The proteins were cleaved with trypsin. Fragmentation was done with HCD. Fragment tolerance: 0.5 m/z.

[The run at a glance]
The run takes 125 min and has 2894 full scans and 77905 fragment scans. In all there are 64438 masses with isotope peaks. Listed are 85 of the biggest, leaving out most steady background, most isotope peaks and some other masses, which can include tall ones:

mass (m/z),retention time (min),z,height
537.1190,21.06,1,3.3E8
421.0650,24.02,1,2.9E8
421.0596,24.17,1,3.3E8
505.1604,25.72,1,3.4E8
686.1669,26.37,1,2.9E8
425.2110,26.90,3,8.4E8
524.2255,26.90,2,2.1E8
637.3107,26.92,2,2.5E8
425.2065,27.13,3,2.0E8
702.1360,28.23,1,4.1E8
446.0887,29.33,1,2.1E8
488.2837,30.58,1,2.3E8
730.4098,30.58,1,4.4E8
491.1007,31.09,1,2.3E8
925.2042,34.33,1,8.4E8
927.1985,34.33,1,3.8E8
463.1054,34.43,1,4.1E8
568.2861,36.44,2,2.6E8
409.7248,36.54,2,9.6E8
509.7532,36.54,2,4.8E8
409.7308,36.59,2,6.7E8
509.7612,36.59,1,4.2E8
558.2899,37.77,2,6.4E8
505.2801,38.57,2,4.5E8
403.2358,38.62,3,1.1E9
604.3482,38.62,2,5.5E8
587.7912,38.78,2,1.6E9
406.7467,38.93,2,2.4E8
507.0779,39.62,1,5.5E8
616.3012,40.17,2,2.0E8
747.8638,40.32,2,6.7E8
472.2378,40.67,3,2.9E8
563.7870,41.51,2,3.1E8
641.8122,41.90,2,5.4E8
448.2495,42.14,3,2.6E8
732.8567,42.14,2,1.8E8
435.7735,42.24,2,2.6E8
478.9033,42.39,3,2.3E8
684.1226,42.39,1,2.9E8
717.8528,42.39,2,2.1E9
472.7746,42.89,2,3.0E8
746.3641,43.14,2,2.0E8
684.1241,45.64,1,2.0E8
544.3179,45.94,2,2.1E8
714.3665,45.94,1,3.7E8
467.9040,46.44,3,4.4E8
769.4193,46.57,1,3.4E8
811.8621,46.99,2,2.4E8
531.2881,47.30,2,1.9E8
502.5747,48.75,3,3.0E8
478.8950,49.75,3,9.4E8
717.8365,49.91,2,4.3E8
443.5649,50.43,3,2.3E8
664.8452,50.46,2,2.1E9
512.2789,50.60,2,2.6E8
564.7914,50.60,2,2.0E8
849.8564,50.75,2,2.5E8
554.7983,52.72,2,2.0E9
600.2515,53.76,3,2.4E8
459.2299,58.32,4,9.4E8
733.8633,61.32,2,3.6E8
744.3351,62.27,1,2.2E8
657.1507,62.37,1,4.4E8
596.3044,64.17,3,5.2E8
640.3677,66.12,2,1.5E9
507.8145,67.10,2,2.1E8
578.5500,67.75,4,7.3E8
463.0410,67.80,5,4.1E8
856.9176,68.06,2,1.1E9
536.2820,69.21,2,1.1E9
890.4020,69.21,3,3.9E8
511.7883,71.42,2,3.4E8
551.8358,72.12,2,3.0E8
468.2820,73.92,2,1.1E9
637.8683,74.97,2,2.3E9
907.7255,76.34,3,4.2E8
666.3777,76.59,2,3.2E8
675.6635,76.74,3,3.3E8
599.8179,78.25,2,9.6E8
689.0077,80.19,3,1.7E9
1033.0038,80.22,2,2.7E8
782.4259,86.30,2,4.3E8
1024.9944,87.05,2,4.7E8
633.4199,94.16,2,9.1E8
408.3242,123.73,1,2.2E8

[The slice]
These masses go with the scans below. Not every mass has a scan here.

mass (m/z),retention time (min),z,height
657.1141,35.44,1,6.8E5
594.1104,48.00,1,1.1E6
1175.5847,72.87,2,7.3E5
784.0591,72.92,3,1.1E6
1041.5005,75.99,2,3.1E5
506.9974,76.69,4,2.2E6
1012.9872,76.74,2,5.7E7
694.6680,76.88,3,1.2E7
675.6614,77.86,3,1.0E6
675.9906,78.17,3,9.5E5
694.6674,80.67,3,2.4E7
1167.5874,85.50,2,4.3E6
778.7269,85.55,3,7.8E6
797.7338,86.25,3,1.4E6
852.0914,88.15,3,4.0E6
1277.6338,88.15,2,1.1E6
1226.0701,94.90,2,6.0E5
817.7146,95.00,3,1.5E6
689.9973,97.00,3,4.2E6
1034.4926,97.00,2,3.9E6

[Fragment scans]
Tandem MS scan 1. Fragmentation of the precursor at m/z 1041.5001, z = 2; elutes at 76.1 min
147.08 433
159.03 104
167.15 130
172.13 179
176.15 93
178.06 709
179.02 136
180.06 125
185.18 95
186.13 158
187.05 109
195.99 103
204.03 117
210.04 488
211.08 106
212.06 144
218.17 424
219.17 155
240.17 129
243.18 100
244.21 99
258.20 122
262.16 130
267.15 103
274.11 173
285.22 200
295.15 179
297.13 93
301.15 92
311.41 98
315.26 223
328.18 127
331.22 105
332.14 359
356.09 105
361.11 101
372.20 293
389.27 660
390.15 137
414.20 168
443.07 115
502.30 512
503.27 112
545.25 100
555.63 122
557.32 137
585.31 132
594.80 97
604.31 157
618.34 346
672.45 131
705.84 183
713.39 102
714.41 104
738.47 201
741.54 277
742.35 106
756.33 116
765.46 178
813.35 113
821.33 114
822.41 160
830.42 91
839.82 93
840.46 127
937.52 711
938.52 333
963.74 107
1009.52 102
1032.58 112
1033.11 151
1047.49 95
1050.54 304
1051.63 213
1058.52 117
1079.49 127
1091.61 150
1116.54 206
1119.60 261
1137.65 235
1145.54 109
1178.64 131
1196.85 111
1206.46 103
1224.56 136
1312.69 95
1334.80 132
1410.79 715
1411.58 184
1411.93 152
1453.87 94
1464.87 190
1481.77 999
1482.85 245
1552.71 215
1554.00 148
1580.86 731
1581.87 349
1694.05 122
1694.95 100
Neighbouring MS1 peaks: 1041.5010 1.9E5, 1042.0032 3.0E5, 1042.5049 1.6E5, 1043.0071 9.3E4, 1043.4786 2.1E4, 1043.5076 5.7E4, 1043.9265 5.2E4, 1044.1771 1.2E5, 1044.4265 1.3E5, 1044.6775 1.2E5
Suggested sequence: FFEH(+57.02)FGDLSSADAVLGNAK
Certainty: 55%
Also possible: FFE(+57.02)HFGDLSSADAVLGNAK [20%]
Localization is not certain.
Explained peaks, taking the likeliest candidate:
- y1, 147.08
- y2, 218.17
- a2, 267.15
- b2, 295.15
- y3-NH3, 315.26
- y3, 332.14
- y4-NH3, 372.20
- y4, 389.27
- y4 isotope, 390.15
- y5, 502.30
- y5 isotope, 503.27
- b4, 618.34
- y7, 672.45
- b5, 765.46
- b6, 822.41
- b7, 937.52
- b7 isotope, 938.52
- b8, 1050.54
- b8 isotope, 1051.63
- b9-H2O, 1119.60
- b9, 1137.65
- y12, 1145.54
- b10, 1224.56
- b12, 1410.79
- y15, 1464.87
- b13, 1481.77
- b13 isotope, 1482.85
- b14, 1580.86
- b14 isotope, 1581.87

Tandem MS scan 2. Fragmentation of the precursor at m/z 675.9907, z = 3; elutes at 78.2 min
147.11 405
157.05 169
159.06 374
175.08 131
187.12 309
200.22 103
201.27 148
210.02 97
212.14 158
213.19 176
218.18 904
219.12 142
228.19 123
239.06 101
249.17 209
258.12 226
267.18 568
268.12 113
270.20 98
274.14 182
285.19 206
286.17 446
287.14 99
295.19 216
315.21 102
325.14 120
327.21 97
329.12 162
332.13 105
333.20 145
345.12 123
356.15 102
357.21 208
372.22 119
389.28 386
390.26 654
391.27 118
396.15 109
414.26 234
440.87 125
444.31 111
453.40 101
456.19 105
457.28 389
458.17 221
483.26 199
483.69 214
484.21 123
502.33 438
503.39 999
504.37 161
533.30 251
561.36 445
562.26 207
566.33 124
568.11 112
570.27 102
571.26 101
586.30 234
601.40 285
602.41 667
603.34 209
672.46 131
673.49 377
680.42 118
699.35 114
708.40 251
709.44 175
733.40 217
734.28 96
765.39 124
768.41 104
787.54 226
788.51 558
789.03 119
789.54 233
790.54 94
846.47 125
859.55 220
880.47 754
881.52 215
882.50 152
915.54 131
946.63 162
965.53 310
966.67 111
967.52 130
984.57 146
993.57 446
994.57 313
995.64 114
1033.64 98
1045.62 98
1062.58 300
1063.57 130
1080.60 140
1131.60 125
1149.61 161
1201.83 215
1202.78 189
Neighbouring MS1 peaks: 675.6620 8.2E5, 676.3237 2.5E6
Suggested sequence: FFEHFGDLSSADAVLGN(+0.98)AK
Certainty: 95%
Explained peaks:
- y1, 147.11
- y2-H2O, 200.22
- y2, 218.18
- a2, 267.18
- b2, 295.19
- y3-H2O, 315.21
- y3, 333.20
- y4-H2O, 372.22
- y4, 390.26
- y4 isotope, 391.27
- b7^2+, 440.87
- y5, 503.39
- y5 isotope, 504.37
- a4, 533.30
- b4, 561.36
- b4 isotope, 562.26
- y6, 602.41
- y6 isotope, 603.34
- y7, 673.49
- a5, 680.42
- b5, 708.40
- y15^2+, 733.40
- b6, 765.39
- y8, 788.51
- y9, 859.55
- b7, 880.47
- b7 isotope, 881.52
- y10, 946.63
- b8, 993.57
- b8 isotope, 994.57
- y11, 1033.64
- b9-H2O, 1062.58
- b9-H2O isotope, 1063.57
- b9, 1080.60
- b10-H2O, 1149.61

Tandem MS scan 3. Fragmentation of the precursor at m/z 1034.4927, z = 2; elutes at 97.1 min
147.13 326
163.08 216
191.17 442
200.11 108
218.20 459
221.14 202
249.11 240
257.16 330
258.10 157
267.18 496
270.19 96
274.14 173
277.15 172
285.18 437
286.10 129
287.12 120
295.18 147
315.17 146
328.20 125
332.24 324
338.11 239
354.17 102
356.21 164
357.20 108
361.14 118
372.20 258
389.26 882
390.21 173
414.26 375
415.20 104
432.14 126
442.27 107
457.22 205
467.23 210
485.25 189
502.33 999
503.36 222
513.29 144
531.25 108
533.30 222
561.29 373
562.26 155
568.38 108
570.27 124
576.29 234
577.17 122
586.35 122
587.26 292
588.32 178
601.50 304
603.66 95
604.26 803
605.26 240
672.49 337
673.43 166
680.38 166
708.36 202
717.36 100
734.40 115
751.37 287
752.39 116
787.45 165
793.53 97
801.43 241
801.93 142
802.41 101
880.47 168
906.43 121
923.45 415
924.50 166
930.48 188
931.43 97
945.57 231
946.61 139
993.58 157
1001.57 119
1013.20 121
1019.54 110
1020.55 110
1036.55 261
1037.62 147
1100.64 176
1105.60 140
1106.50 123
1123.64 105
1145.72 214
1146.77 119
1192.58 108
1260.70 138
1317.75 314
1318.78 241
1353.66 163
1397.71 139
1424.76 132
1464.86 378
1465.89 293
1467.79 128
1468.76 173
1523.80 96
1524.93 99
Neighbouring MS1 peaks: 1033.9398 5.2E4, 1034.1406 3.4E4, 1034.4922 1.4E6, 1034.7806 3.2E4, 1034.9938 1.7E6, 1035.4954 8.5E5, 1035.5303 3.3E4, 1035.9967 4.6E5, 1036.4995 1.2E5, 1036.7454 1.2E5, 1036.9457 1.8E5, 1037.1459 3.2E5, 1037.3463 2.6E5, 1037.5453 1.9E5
Suggested sequence: (+43.01)-FFEHFGDLSSADAVLGNAK
Certainty: 90%
Explained peaks:
- y1, 147.13
- a1, 163.08
- b1, 191.17
- y2, 218.20
- y3, 332.24
- b2, 338.11
- y4-NH3, 372.20
- y4, 389.26
- y4 isotope, 390.21
- b3, 467.23
- y5, 502.33
- y5 isotope, 503.36
- a4, 576.29
- b4-H2O, 586.35
- y6, 601.50
- b4, 604.26
- b4 isotope, 605.26
- y7, 672.49
- y7 isotope, 673.43
- b13^2+ or b5-NH3, 734.40
- b5, 751.37
- b5 isotope, 752.39
- y8, 787.45
- y16^2+, 801.43
- b7, 923.45
- b7 isotope, 924.50
- y10, 945.57
- y10 isotope, 946.61
- b8, 1036.55
- b8 isotope, 1037.62
- b9-H2O, 1105.60
- b9-H2O isotope, 1106.50
- b9, 1123.64
- y12, 1145.72
- y12 isotope, 1146.77
- b10-H2O, 1192.58
- y13, 1260.70
- y14, 1317.75
- y14 isotope, 1318.78
- y15, 1464.86
- y15 isotope, 1465.89
- b13, 1467.79

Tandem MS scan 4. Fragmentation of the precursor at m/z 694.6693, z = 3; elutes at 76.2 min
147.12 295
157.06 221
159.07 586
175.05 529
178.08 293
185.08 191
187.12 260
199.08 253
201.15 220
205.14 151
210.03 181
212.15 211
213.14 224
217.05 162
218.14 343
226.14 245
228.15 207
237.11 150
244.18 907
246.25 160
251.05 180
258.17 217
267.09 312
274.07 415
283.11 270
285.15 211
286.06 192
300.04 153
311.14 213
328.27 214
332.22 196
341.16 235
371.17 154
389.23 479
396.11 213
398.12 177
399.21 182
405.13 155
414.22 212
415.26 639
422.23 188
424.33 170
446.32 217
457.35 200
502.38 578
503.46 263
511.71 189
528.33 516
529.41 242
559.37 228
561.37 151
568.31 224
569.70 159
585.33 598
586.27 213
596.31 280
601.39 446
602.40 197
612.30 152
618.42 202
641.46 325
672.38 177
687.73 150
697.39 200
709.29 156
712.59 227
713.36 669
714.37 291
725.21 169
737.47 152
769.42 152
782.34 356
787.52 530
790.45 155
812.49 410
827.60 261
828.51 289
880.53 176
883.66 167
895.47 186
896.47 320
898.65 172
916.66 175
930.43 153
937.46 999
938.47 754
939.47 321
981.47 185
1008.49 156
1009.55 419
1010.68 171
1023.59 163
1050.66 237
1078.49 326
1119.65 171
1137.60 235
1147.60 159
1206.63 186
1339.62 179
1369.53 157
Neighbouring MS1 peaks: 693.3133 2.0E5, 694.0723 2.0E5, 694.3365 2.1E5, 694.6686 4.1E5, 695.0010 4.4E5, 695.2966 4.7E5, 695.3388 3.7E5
Suggested sequence: (+57.02)-FFEHFGDLSSADAVLGNAK
Certainty: 45%
Also possible: FFEH(+57.02)FGDLSSADAVLGNAK [15%]; FFEHFGD(+57.02)LSSADAVLGNAK [5%]
Localization is not certain.
Explained peaks, taking the likeliest candidate:
- y1, 147.12
- y2-NH3, 201.15
- b1, 205.14
- y2, 218.14
- y3, 332.22
- y4, 389.23
- y5, 502.38
- y5 isotope, 503.46
- y6, 601.39
- y6 isotope, 602.40
- b4, 618.42
- y7, 672.38
- y8-H2O, 769.42
- y8, 787.52
- b7, 937.46
- b7 isotope, 938.47
- b9, 1137.60

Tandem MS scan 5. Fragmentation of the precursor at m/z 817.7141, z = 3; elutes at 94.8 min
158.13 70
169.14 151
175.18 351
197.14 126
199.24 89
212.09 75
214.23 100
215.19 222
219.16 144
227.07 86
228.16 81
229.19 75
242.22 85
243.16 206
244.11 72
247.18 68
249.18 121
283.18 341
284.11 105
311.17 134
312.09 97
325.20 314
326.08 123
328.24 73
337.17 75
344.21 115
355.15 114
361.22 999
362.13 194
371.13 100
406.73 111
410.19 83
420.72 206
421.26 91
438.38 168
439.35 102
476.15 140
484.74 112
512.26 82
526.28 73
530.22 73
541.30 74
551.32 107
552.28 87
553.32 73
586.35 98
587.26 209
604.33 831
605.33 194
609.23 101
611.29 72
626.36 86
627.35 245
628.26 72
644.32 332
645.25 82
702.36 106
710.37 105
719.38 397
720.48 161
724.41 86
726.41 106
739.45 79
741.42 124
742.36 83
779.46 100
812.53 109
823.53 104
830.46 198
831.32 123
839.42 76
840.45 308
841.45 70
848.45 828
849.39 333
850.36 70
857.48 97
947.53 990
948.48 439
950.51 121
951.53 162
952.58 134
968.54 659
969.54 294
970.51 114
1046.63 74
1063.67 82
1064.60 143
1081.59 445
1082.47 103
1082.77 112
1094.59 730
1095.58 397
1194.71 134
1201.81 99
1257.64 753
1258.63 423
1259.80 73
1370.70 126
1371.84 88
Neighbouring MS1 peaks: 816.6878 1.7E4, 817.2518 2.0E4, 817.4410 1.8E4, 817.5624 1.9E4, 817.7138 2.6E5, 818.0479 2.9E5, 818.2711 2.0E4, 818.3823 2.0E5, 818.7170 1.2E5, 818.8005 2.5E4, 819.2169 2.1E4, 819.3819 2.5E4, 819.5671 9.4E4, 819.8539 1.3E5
Suggested sequence: LEGDDNPVQLIYFVEDQDGER
Certainty: 99%
Explained peaks:
- y1-NH3, 158.13
- y1, 175.18
- a2, 215.19
- b2, 243.16
- y3-NH3, 344.21
- y3, 361.22
- y3 isotope, 362.13
- y4, 476.15
- b5-H2O, 512.26
- b5, 530.22
- b10^2+, 541.30
- y5-H2O, 586.35
- y5, 604.33
- y5 isotope, 605.33
- b6-H2O, 626.36
- b6-NH3, 627.35
- b6-NH3 isotope, 628.26
- b6, 644.32
- b6 isotope, 645.25
- y6-NH3, 702.36
- y6, 719.38
- y6 isotope, 720.48
- b7, 741.42
- b8, 840.45
- b8 isotope, 841.45
- y7, 848.45
- y7 isotope, 849.39
- y8, 947.53
- y8 isotope, 948.48
- b9-H2O, 950.51
- b9, 968.54
- b9 isotope, 969.54
- b10, 1081.59
- b10 isotope, 1082.47
- y9, 1094.59
- y9 isotope, 1095.58
- b11, 1194.71
- y10, 1257.64
- y10 isotope, 1258.63
- y11, 1370.70
- y11 isotope, 1371.84

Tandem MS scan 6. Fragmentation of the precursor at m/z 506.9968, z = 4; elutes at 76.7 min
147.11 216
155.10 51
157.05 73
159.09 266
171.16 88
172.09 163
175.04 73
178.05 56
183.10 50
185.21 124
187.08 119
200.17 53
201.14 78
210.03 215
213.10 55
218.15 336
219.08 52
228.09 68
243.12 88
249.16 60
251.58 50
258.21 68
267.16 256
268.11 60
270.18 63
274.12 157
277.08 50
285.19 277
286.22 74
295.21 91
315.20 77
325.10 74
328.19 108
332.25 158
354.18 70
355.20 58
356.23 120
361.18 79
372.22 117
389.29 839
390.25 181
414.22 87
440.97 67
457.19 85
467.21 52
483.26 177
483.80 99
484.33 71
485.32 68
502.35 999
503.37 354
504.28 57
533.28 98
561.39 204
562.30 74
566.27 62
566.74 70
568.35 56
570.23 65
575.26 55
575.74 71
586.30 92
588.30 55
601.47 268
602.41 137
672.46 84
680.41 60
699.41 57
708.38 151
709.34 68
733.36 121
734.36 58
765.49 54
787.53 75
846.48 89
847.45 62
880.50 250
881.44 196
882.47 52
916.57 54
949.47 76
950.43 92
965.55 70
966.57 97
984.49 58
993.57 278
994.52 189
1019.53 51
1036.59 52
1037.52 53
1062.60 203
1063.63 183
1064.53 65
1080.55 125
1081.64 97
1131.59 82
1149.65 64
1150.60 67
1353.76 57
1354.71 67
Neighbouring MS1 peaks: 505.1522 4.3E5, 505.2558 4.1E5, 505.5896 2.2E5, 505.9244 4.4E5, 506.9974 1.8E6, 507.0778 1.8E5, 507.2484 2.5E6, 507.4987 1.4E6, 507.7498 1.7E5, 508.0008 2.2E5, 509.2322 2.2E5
Against scan 2, this peptide measures about 0.99 Da lighter. Recurring here: that scan's b5, b6, b7, b8, b9, y1, y2 and y15^2+.
Suggested sequence: FFEHFGDLSSADAVLGNAK
Certainty: 99%
Explained peaks:
- y1, 147.11
- y2-H2O, 200.17
- y2-NH3, 201.14
- y2, 218.15
- a2, 267.16
- b2, 295.21
- y3-NH3, 315.20
- y3, 332.25
- y4-NH3, 372.22
- y4, 389.29
- y4 isotope, 390.25
- y5, 502.35
- y5 isotope, 503.37
- a4, 533.28
- b4, 561.39
- b4 isotope, 562.30
- y6, 601.47
- y6 isotope, 602.41
- y7, 672.46
- a5, 680.41
- b5, 708.38
- b5 isotope, 709.34
- y15^2+, 733.36
- b6, 765.49
- y8, 787.53
- b7, 880.50
- a8, 965.55
- b8, 993.57
- b8 isotope, 994.52
- b9, 1080.55
- b9 isotope, 1081.64
- b12, 1353.76

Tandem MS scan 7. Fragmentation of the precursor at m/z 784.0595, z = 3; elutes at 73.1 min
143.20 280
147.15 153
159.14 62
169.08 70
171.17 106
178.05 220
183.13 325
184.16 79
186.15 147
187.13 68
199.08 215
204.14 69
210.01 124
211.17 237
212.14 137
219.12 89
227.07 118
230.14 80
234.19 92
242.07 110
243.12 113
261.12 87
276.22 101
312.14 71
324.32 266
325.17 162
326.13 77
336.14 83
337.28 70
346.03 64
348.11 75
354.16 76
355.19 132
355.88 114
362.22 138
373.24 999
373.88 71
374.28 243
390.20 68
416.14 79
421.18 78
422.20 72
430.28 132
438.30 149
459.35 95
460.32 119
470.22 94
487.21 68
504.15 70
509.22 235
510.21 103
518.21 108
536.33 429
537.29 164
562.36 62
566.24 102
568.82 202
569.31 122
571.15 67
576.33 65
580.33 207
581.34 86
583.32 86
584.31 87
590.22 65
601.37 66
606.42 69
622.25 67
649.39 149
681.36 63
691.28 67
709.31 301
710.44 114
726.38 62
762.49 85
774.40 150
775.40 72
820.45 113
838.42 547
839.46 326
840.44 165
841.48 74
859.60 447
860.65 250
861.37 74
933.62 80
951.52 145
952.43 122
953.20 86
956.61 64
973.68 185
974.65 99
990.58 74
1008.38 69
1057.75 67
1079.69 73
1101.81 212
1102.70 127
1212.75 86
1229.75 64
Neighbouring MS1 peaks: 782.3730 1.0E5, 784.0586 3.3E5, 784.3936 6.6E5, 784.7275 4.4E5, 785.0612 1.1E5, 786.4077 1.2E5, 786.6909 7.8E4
Suggested sequence: GIPTYM(+15.99)AEEIQGANPILYPEK
Certainty: 99%
Explained peaks:
- a2, 143.20
- y1, 147.15
- b2, 171.17
- y2, 276.22
- y3, 373.24
- y7^2+, 430.28
- y4, 536.33
- y4 isotope, 537.29
- y11-H2O^2+, 606.42
- y5, 649.39
- y6, 762.49
- y7, 859.60
- y7 isotope, 860.65
- b8-H2O, 861.37
- y8-NH3, 956.61
- y8, 973.68
- y8 isotope, 974.65
- b9-H2O, 990.58
- b9, 1008.38
- y10, 1101.81
- y11, 1229.75

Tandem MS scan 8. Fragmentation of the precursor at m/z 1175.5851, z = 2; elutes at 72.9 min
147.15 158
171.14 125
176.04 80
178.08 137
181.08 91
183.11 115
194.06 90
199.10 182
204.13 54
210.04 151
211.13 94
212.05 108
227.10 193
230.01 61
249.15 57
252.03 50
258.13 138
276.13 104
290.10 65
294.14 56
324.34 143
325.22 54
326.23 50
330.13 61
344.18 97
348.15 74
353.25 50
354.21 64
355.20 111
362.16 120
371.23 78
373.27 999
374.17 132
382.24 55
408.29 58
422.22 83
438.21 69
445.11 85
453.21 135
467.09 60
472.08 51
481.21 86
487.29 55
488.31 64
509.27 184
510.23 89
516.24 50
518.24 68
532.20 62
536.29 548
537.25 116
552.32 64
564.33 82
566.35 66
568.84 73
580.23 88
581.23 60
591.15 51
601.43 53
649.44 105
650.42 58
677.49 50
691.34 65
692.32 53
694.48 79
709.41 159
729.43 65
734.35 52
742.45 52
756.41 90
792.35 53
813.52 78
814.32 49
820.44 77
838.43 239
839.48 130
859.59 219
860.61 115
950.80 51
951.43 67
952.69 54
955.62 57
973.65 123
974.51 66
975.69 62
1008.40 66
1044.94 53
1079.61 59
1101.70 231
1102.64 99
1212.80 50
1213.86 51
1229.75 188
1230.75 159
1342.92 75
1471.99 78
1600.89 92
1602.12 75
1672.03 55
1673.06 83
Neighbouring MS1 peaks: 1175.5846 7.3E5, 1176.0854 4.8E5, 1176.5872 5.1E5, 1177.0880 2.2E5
Same neutral mass as scan 7, at another charge and at about the same time. Shared peaks include that scan's y2, y3, y4, y5, y7, y8, y10 and y11.
Suggested sequence: GIPTYM(+15.99)AEEIQGANPILYPEK
Certainty: 99%
Explained peaks:
- y1, 147.15
- b2, 171.14
- y2-H2O, 258.13
- y2, 276.13
- y3-H2O, 355.20
- y3, 373.27
- y3 isotope, 374.17
- y4-H2O, 518.24
- y4, 536.29
- y4 isotope, 537.25
- y5, 649.44
- y5 isotope, 650.42
- y7, 859.59
- y7 isotope, 860.61
- y8-H2O, 955.62
- y8, 973.65
- y8 isotope, 974.51
- b9, 1008.40
- y10, 1101.70
- y10 isotope, 1102.64
- y11-NH3, 1212.80
- y11, 1229.75
- y11 isotope, 1230.75
- y12, 1342.92
- y13, 1471.99
- y14, 1600.89
- y15, 1672.03

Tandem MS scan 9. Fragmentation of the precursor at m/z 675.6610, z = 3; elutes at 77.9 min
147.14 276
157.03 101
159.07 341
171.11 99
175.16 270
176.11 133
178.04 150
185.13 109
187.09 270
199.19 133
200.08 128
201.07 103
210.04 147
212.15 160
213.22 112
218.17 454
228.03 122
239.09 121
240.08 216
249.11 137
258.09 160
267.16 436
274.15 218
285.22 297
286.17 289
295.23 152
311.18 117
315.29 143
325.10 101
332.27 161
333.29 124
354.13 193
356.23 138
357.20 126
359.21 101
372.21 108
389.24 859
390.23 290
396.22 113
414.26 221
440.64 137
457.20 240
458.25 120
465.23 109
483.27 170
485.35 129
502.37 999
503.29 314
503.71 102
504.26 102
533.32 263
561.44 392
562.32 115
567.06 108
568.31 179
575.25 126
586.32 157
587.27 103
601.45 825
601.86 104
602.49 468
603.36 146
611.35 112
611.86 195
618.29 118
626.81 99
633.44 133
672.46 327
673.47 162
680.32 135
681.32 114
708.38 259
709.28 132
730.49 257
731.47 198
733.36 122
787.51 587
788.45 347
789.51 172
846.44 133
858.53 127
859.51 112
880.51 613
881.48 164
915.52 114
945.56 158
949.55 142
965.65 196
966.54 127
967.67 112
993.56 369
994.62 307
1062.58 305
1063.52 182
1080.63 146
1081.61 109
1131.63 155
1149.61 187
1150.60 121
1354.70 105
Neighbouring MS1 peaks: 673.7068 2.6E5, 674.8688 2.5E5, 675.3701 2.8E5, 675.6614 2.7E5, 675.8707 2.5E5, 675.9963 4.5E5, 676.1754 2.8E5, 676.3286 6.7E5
Same neutral mass as scan 6, in a different charge state. Recurring here: that scan's y1, y2, y3, y4, y5, y6, y7 and y8.
Suggested sequence: FFEHFGDLSSADAVLGNAK
Certainty: 99%
Explained peaks:
- y1, 147.14
- y2, 218.17
- a2, 267.16
- b2, 295.23
- y3, 332.27
- y4-NH3, 372.21
- y4, 389.24
- y4 isotope, 390.23
- a3, 396.22
- y5-NH3, 485.35
- y5, 502.37
- y5 isotope, 503.29
- a4, 533.32
- b4, 561.44
- b4 isotope, 562.32
- y6, 601.45
- y7, 672.46
- y7 isotope, 673.47
- b5, 708.38
- b5 isotope, 709.28
- y8, 787.51
- y8 isotope, 788.45
- y9, 858.53
- b7, 880.51
- b7 isotope, 881.48
- y10, 945.56
- b8, 993.56
- b9-H2O, 1062.58
- b9-H2O isotope, 1063.52
- b9, 1080.63
- b9 isotope, 1081.61
- b10-H2O, 1149.61
- b10-H2O isotope, 1150.60

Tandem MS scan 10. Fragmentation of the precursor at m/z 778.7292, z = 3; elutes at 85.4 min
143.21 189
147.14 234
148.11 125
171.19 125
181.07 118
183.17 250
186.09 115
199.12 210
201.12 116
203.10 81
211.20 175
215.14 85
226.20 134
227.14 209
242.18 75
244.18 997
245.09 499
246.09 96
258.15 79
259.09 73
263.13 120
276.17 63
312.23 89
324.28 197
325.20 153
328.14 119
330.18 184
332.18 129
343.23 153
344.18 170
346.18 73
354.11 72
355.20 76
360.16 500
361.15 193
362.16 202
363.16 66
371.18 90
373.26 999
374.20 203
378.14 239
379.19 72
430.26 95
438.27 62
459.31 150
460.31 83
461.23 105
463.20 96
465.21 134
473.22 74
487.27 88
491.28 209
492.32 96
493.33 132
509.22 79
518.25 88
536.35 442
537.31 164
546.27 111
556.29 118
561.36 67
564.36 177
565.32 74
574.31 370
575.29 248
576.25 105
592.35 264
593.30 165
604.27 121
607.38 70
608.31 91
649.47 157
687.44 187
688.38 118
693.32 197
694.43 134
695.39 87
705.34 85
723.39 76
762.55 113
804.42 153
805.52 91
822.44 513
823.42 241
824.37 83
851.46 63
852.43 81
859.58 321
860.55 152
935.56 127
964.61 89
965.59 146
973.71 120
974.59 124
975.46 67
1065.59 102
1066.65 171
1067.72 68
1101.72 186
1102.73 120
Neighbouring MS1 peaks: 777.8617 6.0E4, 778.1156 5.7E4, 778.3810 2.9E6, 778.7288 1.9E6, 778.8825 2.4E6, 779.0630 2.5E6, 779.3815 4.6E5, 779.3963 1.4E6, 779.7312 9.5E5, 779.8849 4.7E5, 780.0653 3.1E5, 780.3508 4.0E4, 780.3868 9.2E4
Against scan 8, the neutral mass is about 15.99 Da lighter. Recurring here: that scan's y1, y2, y3, y4, y5, y7, y8 and y10.
Suggested sequence: GIPTYMAEEIQGANPILYPEK
Certainty: 99%
Explained peaks:
- a2, 143.21
- y1, 147.14
- b2, 171.19
- y2-H2O, 258.15
- y2, 276.17
- y3-H2O, 355.20
- y3, 373.26
- y3 isotope, 374.20
- y4, 536.35
- y4 isotope, 537.31
- y5, 649.47
- y6, 762.55
- y7, 859.58
- y7 isotope, 860.55
- y8, 973.71
- y10, 1101.72
- y10 isotope, 1102.73

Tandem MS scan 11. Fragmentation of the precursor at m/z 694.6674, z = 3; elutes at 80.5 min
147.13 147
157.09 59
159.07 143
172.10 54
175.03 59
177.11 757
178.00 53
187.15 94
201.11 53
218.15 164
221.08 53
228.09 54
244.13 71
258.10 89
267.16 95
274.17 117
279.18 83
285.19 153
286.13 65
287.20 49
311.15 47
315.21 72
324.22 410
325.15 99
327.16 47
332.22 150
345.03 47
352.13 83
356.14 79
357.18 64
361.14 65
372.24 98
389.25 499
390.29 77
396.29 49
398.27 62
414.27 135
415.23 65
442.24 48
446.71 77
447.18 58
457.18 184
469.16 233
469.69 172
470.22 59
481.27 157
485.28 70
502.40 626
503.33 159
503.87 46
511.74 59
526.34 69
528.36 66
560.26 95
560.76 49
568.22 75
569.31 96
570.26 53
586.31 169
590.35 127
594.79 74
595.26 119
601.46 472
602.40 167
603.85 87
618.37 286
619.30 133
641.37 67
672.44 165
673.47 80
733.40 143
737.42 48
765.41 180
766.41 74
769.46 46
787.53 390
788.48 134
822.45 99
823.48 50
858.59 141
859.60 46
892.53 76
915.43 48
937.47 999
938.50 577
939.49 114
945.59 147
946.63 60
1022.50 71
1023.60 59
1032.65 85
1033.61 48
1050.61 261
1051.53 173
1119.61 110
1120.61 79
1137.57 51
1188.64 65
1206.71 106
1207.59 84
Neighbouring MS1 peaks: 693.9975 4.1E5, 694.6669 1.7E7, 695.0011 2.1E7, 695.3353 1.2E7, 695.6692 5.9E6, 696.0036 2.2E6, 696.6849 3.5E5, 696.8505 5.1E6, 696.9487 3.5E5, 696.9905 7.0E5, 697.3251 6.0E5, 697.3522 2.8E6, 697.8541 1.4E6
Against scan 9, the neutral mass is about 57.02 Da heavier. Recurring here: that scan's y3, y4, y5, y6, y7, y8, y9 and y10. Shifted by that mass: scan 9's b2 to 352.13, b4 to 618.37, b5 to 765.41, b7 to 937.47, b8 to 1050.61.
Suggested sequence: (+57.02)-FFEHFGDLSSADAVLGNAK
Certainty: 75%
Explained peaks:
- y1, 147.13
- a1, 177.11
- y2, 218.15
- y3-NH3, 315.21
- a2, 324.22
- y3, 332.22
- b2, 352.13
- y4-NH3, 372.24
- y4, 389.25
- y4 isotope, 390.29
- b3, 481.27
- y5, 502.40
- y5 isotope, 503.33
- b9^2+, 569.31
- a4, 590.35
- y6, 601.46
- y6 isotope, 602.40
- b10-H2O^2+, 603.85
- b4, 618.37
- b4 isotope, 619.30
- y7, 672.44
- y7 isotope, 673.47
- a5, 737.42
- b5, 765.41
- b5 isotope, 766.41
- y8-H2O, 769.46
- y8, 787.53
- y8 isotope, 788.48
- b6, 822.45
- b6 isotope, 823.48
- y9, 858.59
- y9 isotope, 859.60
- b7, 937.47
- b7 isotope, 938.50
- y10, 945.59
- y10 isotope, 946.63
- a8, 1022.50
- y11, 1032.65
- y11 isotope, 1033.61
- b8, 1050.61
- b8 isotope, 1051.53
- b9-H2O, 1119.61
- b9-H2O isotope, 1120.61
- b9, 1137.57

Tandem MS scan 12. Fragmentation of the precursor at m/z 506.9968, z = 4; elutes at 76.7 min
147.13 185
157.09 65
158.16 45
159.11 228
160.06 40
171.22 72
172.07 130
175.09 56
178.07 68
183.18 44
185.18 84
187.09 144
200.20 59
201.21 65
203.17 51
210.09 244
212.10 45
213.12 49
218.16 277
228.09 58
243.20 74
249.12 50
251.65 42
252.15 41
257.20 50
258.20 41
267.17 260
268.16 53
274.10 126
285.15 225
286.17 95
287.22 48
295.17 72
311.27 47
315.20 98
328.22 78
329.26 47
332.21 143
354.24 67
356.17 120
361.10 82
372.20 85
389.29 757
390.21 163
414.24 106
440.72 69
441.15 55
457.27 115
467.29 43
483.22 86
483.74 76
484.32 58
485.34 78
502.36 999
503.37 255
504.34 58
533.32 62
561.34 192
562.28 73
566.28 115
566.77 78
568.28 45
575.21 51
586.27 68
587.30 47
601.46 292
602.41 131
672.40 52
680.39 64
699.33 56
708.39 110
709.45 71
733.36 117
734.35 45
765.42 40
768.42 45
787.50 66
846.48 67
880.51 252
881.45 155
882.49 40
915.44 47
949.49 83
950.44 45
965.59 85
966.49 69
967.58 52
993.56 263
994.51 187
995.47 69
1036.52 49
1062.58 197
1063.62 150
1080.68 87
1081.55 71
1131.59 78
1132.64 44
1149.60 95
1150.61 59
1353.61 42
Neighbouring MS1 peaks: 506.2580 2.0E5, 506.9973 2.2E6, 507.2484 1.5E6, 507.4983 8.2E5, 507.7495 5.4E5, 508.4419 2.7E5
Same precursor as scan 6 and at about the same time. The peaks in common include that scan's y2, y3, y4, y5, y6, y7, y8 and y15^2+.
Suggested sequence: FFEHFGDLSSADAVLGNAK
Certainty: 99%
Explained peaks:
- y1, 147.13
- y2-H2O, 200.20
- y2-NH3, 201.21
- y2, 218.16
- a2, 267.17
- b2, 295.17
- y3-NH3, 315.20
- y3, 332.21
- y4-NH3, 372.20
- y4, 389.29
- y4 isotope, 390.21
- b7^2+, 440.72
- y5-NH3, 485.34
- y5, 502.36
- y5 isotope, 503.37
- b4, 561.34
- b4 isotope, 562.28
- y6, 601.46
- y6 isotope, 602.41
- y7, 672.40
- a5, 680.39
- b5, 708.39
- y15^2+, 733.36
- b6, 765.42
- y8, 787.50
- b7, 880.51
- b7 isotope, 881.45
- b8, 993.56
- b8 isotope, 994.51
- b9-H2O, 1062.58
- b9-H2O isotope, 1063.62
- b9, 1080.68
- b9 isotope, 1081.55
- b10-H2O, 1149.60
- b10-H2O isotope, 1150.61
- b12, 1353.61

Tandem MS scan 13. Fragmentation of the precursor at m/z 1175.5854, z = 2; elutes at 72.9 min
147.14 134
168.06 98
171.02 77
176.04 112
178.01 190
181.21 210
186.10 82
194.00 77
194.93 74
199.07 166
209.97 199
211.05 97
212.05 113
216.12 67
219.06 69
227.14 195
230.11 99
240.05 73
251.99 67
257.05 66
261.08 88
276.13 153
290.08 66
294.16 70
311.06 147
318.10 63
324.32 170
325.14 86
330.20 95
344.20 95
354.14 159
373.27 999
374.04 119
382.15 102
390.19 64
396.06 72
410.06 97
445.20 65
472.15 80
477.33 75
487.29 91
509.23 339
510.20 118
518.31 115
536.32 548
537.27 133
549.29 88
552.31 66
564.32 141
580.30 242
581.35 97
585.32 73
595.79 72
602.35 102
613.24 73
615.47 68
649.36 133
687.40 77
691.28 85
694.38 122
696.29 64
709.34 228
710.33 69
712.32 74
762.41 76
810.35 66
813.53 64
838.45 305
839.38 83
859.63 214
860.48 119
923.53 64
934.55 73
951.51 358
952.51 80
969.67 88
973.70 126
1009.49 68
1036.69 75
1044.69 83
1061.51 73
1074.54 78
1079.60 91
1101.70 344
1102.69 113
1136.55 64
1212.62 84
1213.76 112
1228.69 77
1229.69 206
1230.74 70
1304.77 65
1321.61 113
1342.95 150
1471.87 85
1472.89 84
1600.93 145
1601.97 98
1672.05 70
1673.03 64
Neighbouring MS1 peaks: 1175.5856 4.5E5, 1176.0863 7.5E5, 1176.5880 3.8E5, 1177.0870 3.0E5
Same neutral mass as scan 7, in a different charge state and at about the same time. Recurring here: that scan's y3, y4, y5, y6, y7, y8, y10 and y11.
Suggested sequence: GIPTYM(+15.99)AEEIQGANPILYPEK
Certainty: 99%
Explained peaks:
- y1, 147.14
- b2, 171.02
- a3, 240.05
- y2, 276.13
- y3, 373.27
- y4-H2O, 518.31
- y4, 536.32
- y4 isotope, 537.27
- y11^2+, 615.47
- y5, 649.36
- y6, 762.41
- y7, 859.63
- y7 isotope, 860.48
- y8, 973.70
- y9, 1044.69
- y10, 1101.70
- y10 isotope, 1102.69
- y11-NH3, 1212.62
- y11, 1229.69
- y11 isotope, 1230.74
- y12, 1342.95
- y13, 1471.87
- y13 isotope, 1472.89
- y14, 1600.93
- y14 isotope, 1601.97
- y15, 1672.05
- y15 isotope, 1673.03

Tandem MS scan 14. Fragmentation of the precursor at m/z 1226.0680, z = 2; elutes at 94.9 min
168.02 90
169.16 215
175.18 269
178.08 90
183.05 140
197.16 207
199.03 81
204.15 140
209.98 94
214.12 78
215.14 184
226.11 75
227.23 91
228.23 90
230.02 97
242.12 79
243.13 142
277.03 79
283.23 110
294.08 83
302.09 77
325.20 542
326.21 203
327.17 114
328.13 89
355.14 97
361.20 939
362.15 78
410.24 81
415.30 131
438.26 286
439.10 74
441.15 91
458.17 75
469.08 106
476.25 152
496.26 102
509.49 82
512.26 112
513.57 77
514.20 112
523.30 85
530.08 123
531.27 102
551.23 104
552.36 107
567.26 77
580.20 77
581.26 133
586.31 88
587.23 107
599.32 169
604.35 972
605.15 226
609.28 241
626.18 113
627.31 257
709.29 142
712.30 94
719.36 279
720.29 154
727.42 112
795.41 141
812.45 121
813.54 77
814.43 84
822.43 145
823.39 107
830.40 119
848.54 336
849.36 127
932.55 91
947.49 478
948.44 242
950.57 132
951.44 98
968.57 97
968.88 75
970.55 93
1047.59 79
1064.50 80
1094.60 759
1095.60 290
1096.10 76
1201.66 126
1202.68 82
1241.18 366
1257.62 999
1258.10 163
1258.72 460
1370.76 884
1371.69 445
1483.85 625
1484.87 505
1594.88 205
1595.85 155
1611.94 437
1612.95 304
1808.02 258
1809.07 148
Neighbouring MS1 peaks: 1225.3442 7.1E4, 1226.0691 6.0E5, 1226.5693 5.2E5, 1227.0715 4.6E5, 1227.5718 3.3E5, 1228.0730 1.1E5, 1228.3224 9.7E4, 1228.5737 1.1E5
The same neutral mass as scan 5, at another charge and at about the same time. The peaks in common include that scan's y4, y5, y6, y7, y8, y9, y10 and y11.
Suggested sequence: LEGDDNPVQLIYFVEDQDGER
Certainty: 99%
Explained peaks:
- y1, 175.18
- a2, 215.14
- b2-NH3, 226.11
- b2, 243.13
- y3, 361.20
- y3 isotope, 362.15
- b4, 415.30
- y4-H2O, 458.17
- y4, 476.25
- b5-H2O, 512.26
- y5-H2O, 586.31
- y5, 604.35
- b6-NH3, 627.31
- y6, 719.36
- y6 isotope, 720.29
- a8, 812.45
- b8-H2O, 822.43
- y7-H2O, 830.40
- y7, 848.54
- y7 isotope, 849.36
- y8, 947.49
- y8 isotope, 948.44
- b9-H2O, 950.57
- b9, 968.57
- b10-NH3, 1064.50
- y9, 1094.60
- y9 isotope, 1095.60
- y19-H2O^2+, 1096.10
- y10, 1257.62
- y11, 1370.76
- y11 isotope, 1371.69
- y12, 1483.85
- y12 isotope, 1484.87
- y13-NH3, 1594.88
- y13-NH3 isotope, 1595.85
- y13, 1611.94
- y13 isotope, 1612.95
- y15, 1808.02
- y15 isotope, 1809.07

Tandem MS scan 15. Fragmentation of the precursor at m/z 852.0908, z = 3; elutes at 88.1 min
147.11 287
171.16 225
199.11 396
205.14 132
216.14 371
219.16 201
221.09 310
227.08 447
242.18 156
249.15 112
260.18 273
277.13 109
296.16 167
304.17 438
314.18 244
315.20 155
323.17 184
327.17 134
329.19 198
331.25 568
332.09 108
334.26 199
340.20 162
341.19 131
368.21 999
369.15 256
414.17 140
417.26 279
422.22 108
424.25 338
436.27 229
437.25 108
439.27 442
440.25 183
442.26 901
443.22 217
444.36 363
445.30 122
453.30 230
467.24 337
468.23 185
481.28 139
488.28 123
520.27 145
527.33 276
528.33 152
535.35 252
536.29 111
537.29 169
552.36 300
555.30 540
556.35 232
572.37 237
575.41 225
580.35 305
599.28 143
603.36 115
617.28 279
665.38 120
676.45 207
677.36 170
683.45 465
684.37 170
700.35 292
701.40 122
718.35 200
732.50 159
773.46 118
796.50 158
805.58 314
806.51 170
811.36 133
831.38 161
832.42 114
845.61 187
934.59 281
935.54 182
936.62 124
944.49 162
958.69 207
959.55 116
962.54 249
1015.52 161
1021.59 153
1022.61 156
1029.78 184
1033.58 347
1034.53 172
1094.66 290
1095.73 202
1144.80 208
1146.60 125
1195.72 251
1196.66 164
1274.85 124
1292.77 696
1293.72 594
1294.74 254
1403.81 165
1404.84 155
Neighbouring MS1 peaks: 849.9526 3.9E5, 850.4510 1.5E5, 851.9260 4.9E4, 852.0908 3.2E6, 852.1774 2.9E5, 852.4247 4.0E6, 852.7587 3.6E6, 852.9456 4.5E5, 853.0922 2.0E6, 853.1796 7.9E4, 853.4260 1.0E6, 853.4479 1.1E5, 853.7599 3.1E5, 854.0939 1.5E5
Suggested sequence: YGFVLPESQIQPTC(+57.02)EETMLAIK
Certainty: 99%
Explained peaks:
- y1, 147.11
- b2, 221.09
- y2-H2O, 242.18
- y2, 260.18
- y3, 331.25
- a3, 340.20
- b3, 368.21
- b3 isotope, 369.15
- a4, 439.27
- y4, 444.36
- y4 isotope, 445.30
- b4, 467.24
- a5, 552.36
- y5, 575.41
- b5, 580.35
- y6, 676.45
- y7, 805.58
- y14^2+, 831.38
- y8, 934.59
- y8 isotope, 935.54
- b9, 1021.59
- y10 or b21-H2O^2+, 1195.72
- y11, 1292.77
- y11 isotope, 1293.72

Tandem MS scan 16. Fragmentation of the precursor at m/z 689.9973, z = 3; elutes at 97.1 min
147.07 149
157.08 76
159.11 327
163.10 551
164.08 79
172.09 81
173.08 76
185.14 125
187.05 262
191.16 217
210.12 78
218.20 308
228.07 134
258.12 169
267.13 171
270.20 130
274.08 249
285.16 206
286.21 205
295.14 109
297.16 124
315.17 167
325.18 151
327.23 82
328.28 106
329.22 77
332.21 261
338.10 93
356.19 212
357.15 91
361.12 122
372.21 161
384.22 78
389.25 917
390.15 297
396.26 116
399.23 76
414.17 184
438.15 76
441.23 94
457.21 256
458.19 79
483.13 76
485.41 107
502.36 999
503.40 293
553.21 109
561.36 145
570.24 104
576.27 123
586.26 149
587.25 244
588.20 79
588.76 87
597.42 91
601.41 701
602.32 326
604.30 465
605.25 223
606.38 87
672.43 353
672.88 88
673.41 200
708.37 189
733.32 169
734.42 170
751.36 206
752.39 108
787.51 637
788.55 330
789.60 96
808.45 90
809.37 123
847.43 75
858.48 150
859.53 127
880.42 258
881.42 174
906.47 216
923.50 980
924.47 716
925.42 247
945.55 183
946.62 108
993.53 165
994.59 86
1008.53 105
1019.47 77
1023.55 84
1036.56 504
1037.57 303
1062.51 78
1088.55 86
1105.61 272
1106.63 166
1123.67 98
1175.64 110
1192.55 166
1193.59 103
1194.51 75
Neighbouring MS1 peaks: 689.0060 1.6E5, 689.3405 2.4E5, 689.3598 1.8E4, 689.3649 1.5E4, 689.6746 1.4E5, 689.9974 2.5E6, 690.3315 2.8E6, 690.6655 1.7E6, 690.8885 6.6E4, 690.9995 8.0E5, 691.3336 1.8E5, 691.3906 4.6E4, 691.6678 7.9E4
Same neutral mass as scan 3, in a different charge state and at about the same time. Shared peaks include scan 3's y2, y3, y4, y5, y6, y7, y8 and y10.
Suggested sequence: (+43.01)-FFEHFGDLSSADAVLGNAK
Certainty: 80%
Explained peaks:
- y1, 147.07
- a1, 163.10
- b1, 191.16
- y2, 218.20
- y3-NH3, 315.17
- y3, 332.21
- b2, 338.10
- y4-NH3, 372.21
- y4, 389.25
- y4 isotope, 390.15
- y5, 502.36
- y5 isotope, 503.40
- a4, 576.27
- b4-H2O, 586.26
- y6, 601.41
- y6 isotope, 602.32
- b4, 604.30
- b4 isotope, 605.25
- y7, 672.43
- b5-H2O or y15^2+, 733.32
- b13^2+, 734.42
- b5, 751.36
- b5 isotope, 752.39
- y8, 787.51
- y8 isotope, 788.55
- b6, 808.45
- y9, 858.48
- b7, 923.50
- b7 isotope, 924.47
- y10, 945.55
- y10 isotope, 946.62
- a8, 1008.53
- b8-NH3, 1019.47
- b8, 1036.56
- b8 isotope, 1037.57
- b10-H2O, 1192.55
- b10-H2O isotope, 1193.59

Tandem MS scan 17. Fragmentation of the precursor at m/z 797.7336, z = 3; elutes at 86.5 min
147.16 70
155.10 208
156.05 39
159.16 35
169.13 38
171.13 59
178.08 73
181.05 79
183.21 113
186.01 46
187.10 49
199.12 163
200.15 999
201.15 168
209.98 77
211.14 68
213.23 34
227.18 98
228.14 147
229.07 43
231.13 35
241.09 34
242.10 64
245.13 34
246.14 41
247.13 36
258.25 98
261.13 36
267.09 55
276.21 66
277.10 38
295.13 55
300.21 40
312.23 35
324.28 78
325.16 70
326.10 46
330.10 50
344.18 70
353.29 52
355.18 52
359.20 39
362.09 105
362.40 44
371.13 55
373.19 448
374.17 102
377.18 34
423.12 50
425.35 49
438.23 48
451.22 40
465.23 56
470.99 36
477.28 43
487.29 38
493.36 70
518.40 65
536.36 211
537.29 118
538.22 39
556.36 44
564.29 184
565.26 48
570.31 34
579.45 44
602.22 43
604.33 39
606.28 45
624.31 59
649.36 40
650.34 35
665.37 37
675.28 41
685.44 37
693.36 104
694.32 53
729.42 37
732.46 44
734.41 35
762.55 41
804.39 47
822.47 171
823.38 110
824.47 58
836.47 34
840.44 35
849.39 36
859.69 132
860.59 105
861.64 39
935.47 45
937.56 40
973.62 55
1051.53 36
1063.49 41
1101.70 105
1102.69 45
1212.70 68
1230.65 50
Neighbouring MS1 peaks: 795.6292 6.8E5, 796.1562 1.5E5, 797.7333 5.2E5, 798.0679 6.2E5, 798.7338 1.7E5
Against scan 10, this peptide measures about 57.01 Da heavier. The peaks in common include that scan's y2, y3, y4, y5, y6, y7, y8 and y10. Shifted by that mass: that scan's b2 to 228.14.
Suggested sequence: (+57.02)-GIPTYMAEEIQGANPILYPEK
Certainty: 75%
Explained peaks:
- y1, 147.16
- a2, 200.15
- b2, 228.14
- y2-H2O, 258.25
- y2, 276.21
- y3, 373.19
- y3 isotope, 374.17
- y4, 536.36
- y5, 649.36
- y6, 762.55
- y7, 859.69
- y8, 973.62
- y10, 1101.70
- y10 isotope, 1102.69

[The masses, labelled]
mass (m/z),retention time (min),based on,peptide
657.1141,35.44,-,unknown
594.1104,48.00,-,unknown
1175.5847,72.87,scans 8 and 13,GIPTYM(+15.99)AEEIQGANPILYPEK
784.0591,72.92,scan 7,GIPTYM(+15.99)AEEIQGANPILYPEK
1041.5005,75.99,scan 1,FFEH(+57.02)FGDLSSADAVLGNAK (uncertain)
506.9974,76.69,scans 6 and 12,FFEHFGDLSSADAVLGNAK
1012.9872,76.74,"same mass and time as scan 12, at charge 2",FFEHFGDLSSADAVLGNAK
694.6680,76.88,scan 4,(+57.02)-FFEHFGDLSSADAVLGNAK (only a guess)
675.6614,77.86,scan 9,FFEHFGDLSSADAVLGNAK
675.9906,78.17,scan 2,FFEHFGDLSSADAVLGN(+0.98)AK
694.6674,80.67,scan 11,(+57.02)-FFEHFGDLSSADAVLGNAK (uncertain)
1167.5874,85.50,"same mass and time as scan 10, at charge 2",GIPTYMAEEIQGANPILYPEK
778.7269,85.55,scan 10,GIPTYMAEEIQGANPILYPEK
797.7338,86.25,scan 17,(+57.02)-GIPTYMAEEIQGANPILYPEK (uncertain)
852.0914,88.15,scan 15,YGFVLPESQIQPTC(+57.02)EETMLAIK
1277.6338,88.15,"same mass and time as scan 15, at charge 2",YGFVLPESQIQPTC(+57.02)EETMLAIK
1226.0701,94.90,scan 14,LEGDDNPVQLIYFVEDQDGER
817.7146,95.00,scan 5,LEGDDNPVQLIYFVEDQDGER
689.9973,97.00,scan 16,(+43.01)-FFEHFGDLSSADAVLGNAK (uncertain)
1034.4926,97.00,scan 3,(+43.01)-FFEHFGDLSSADAVLGNAK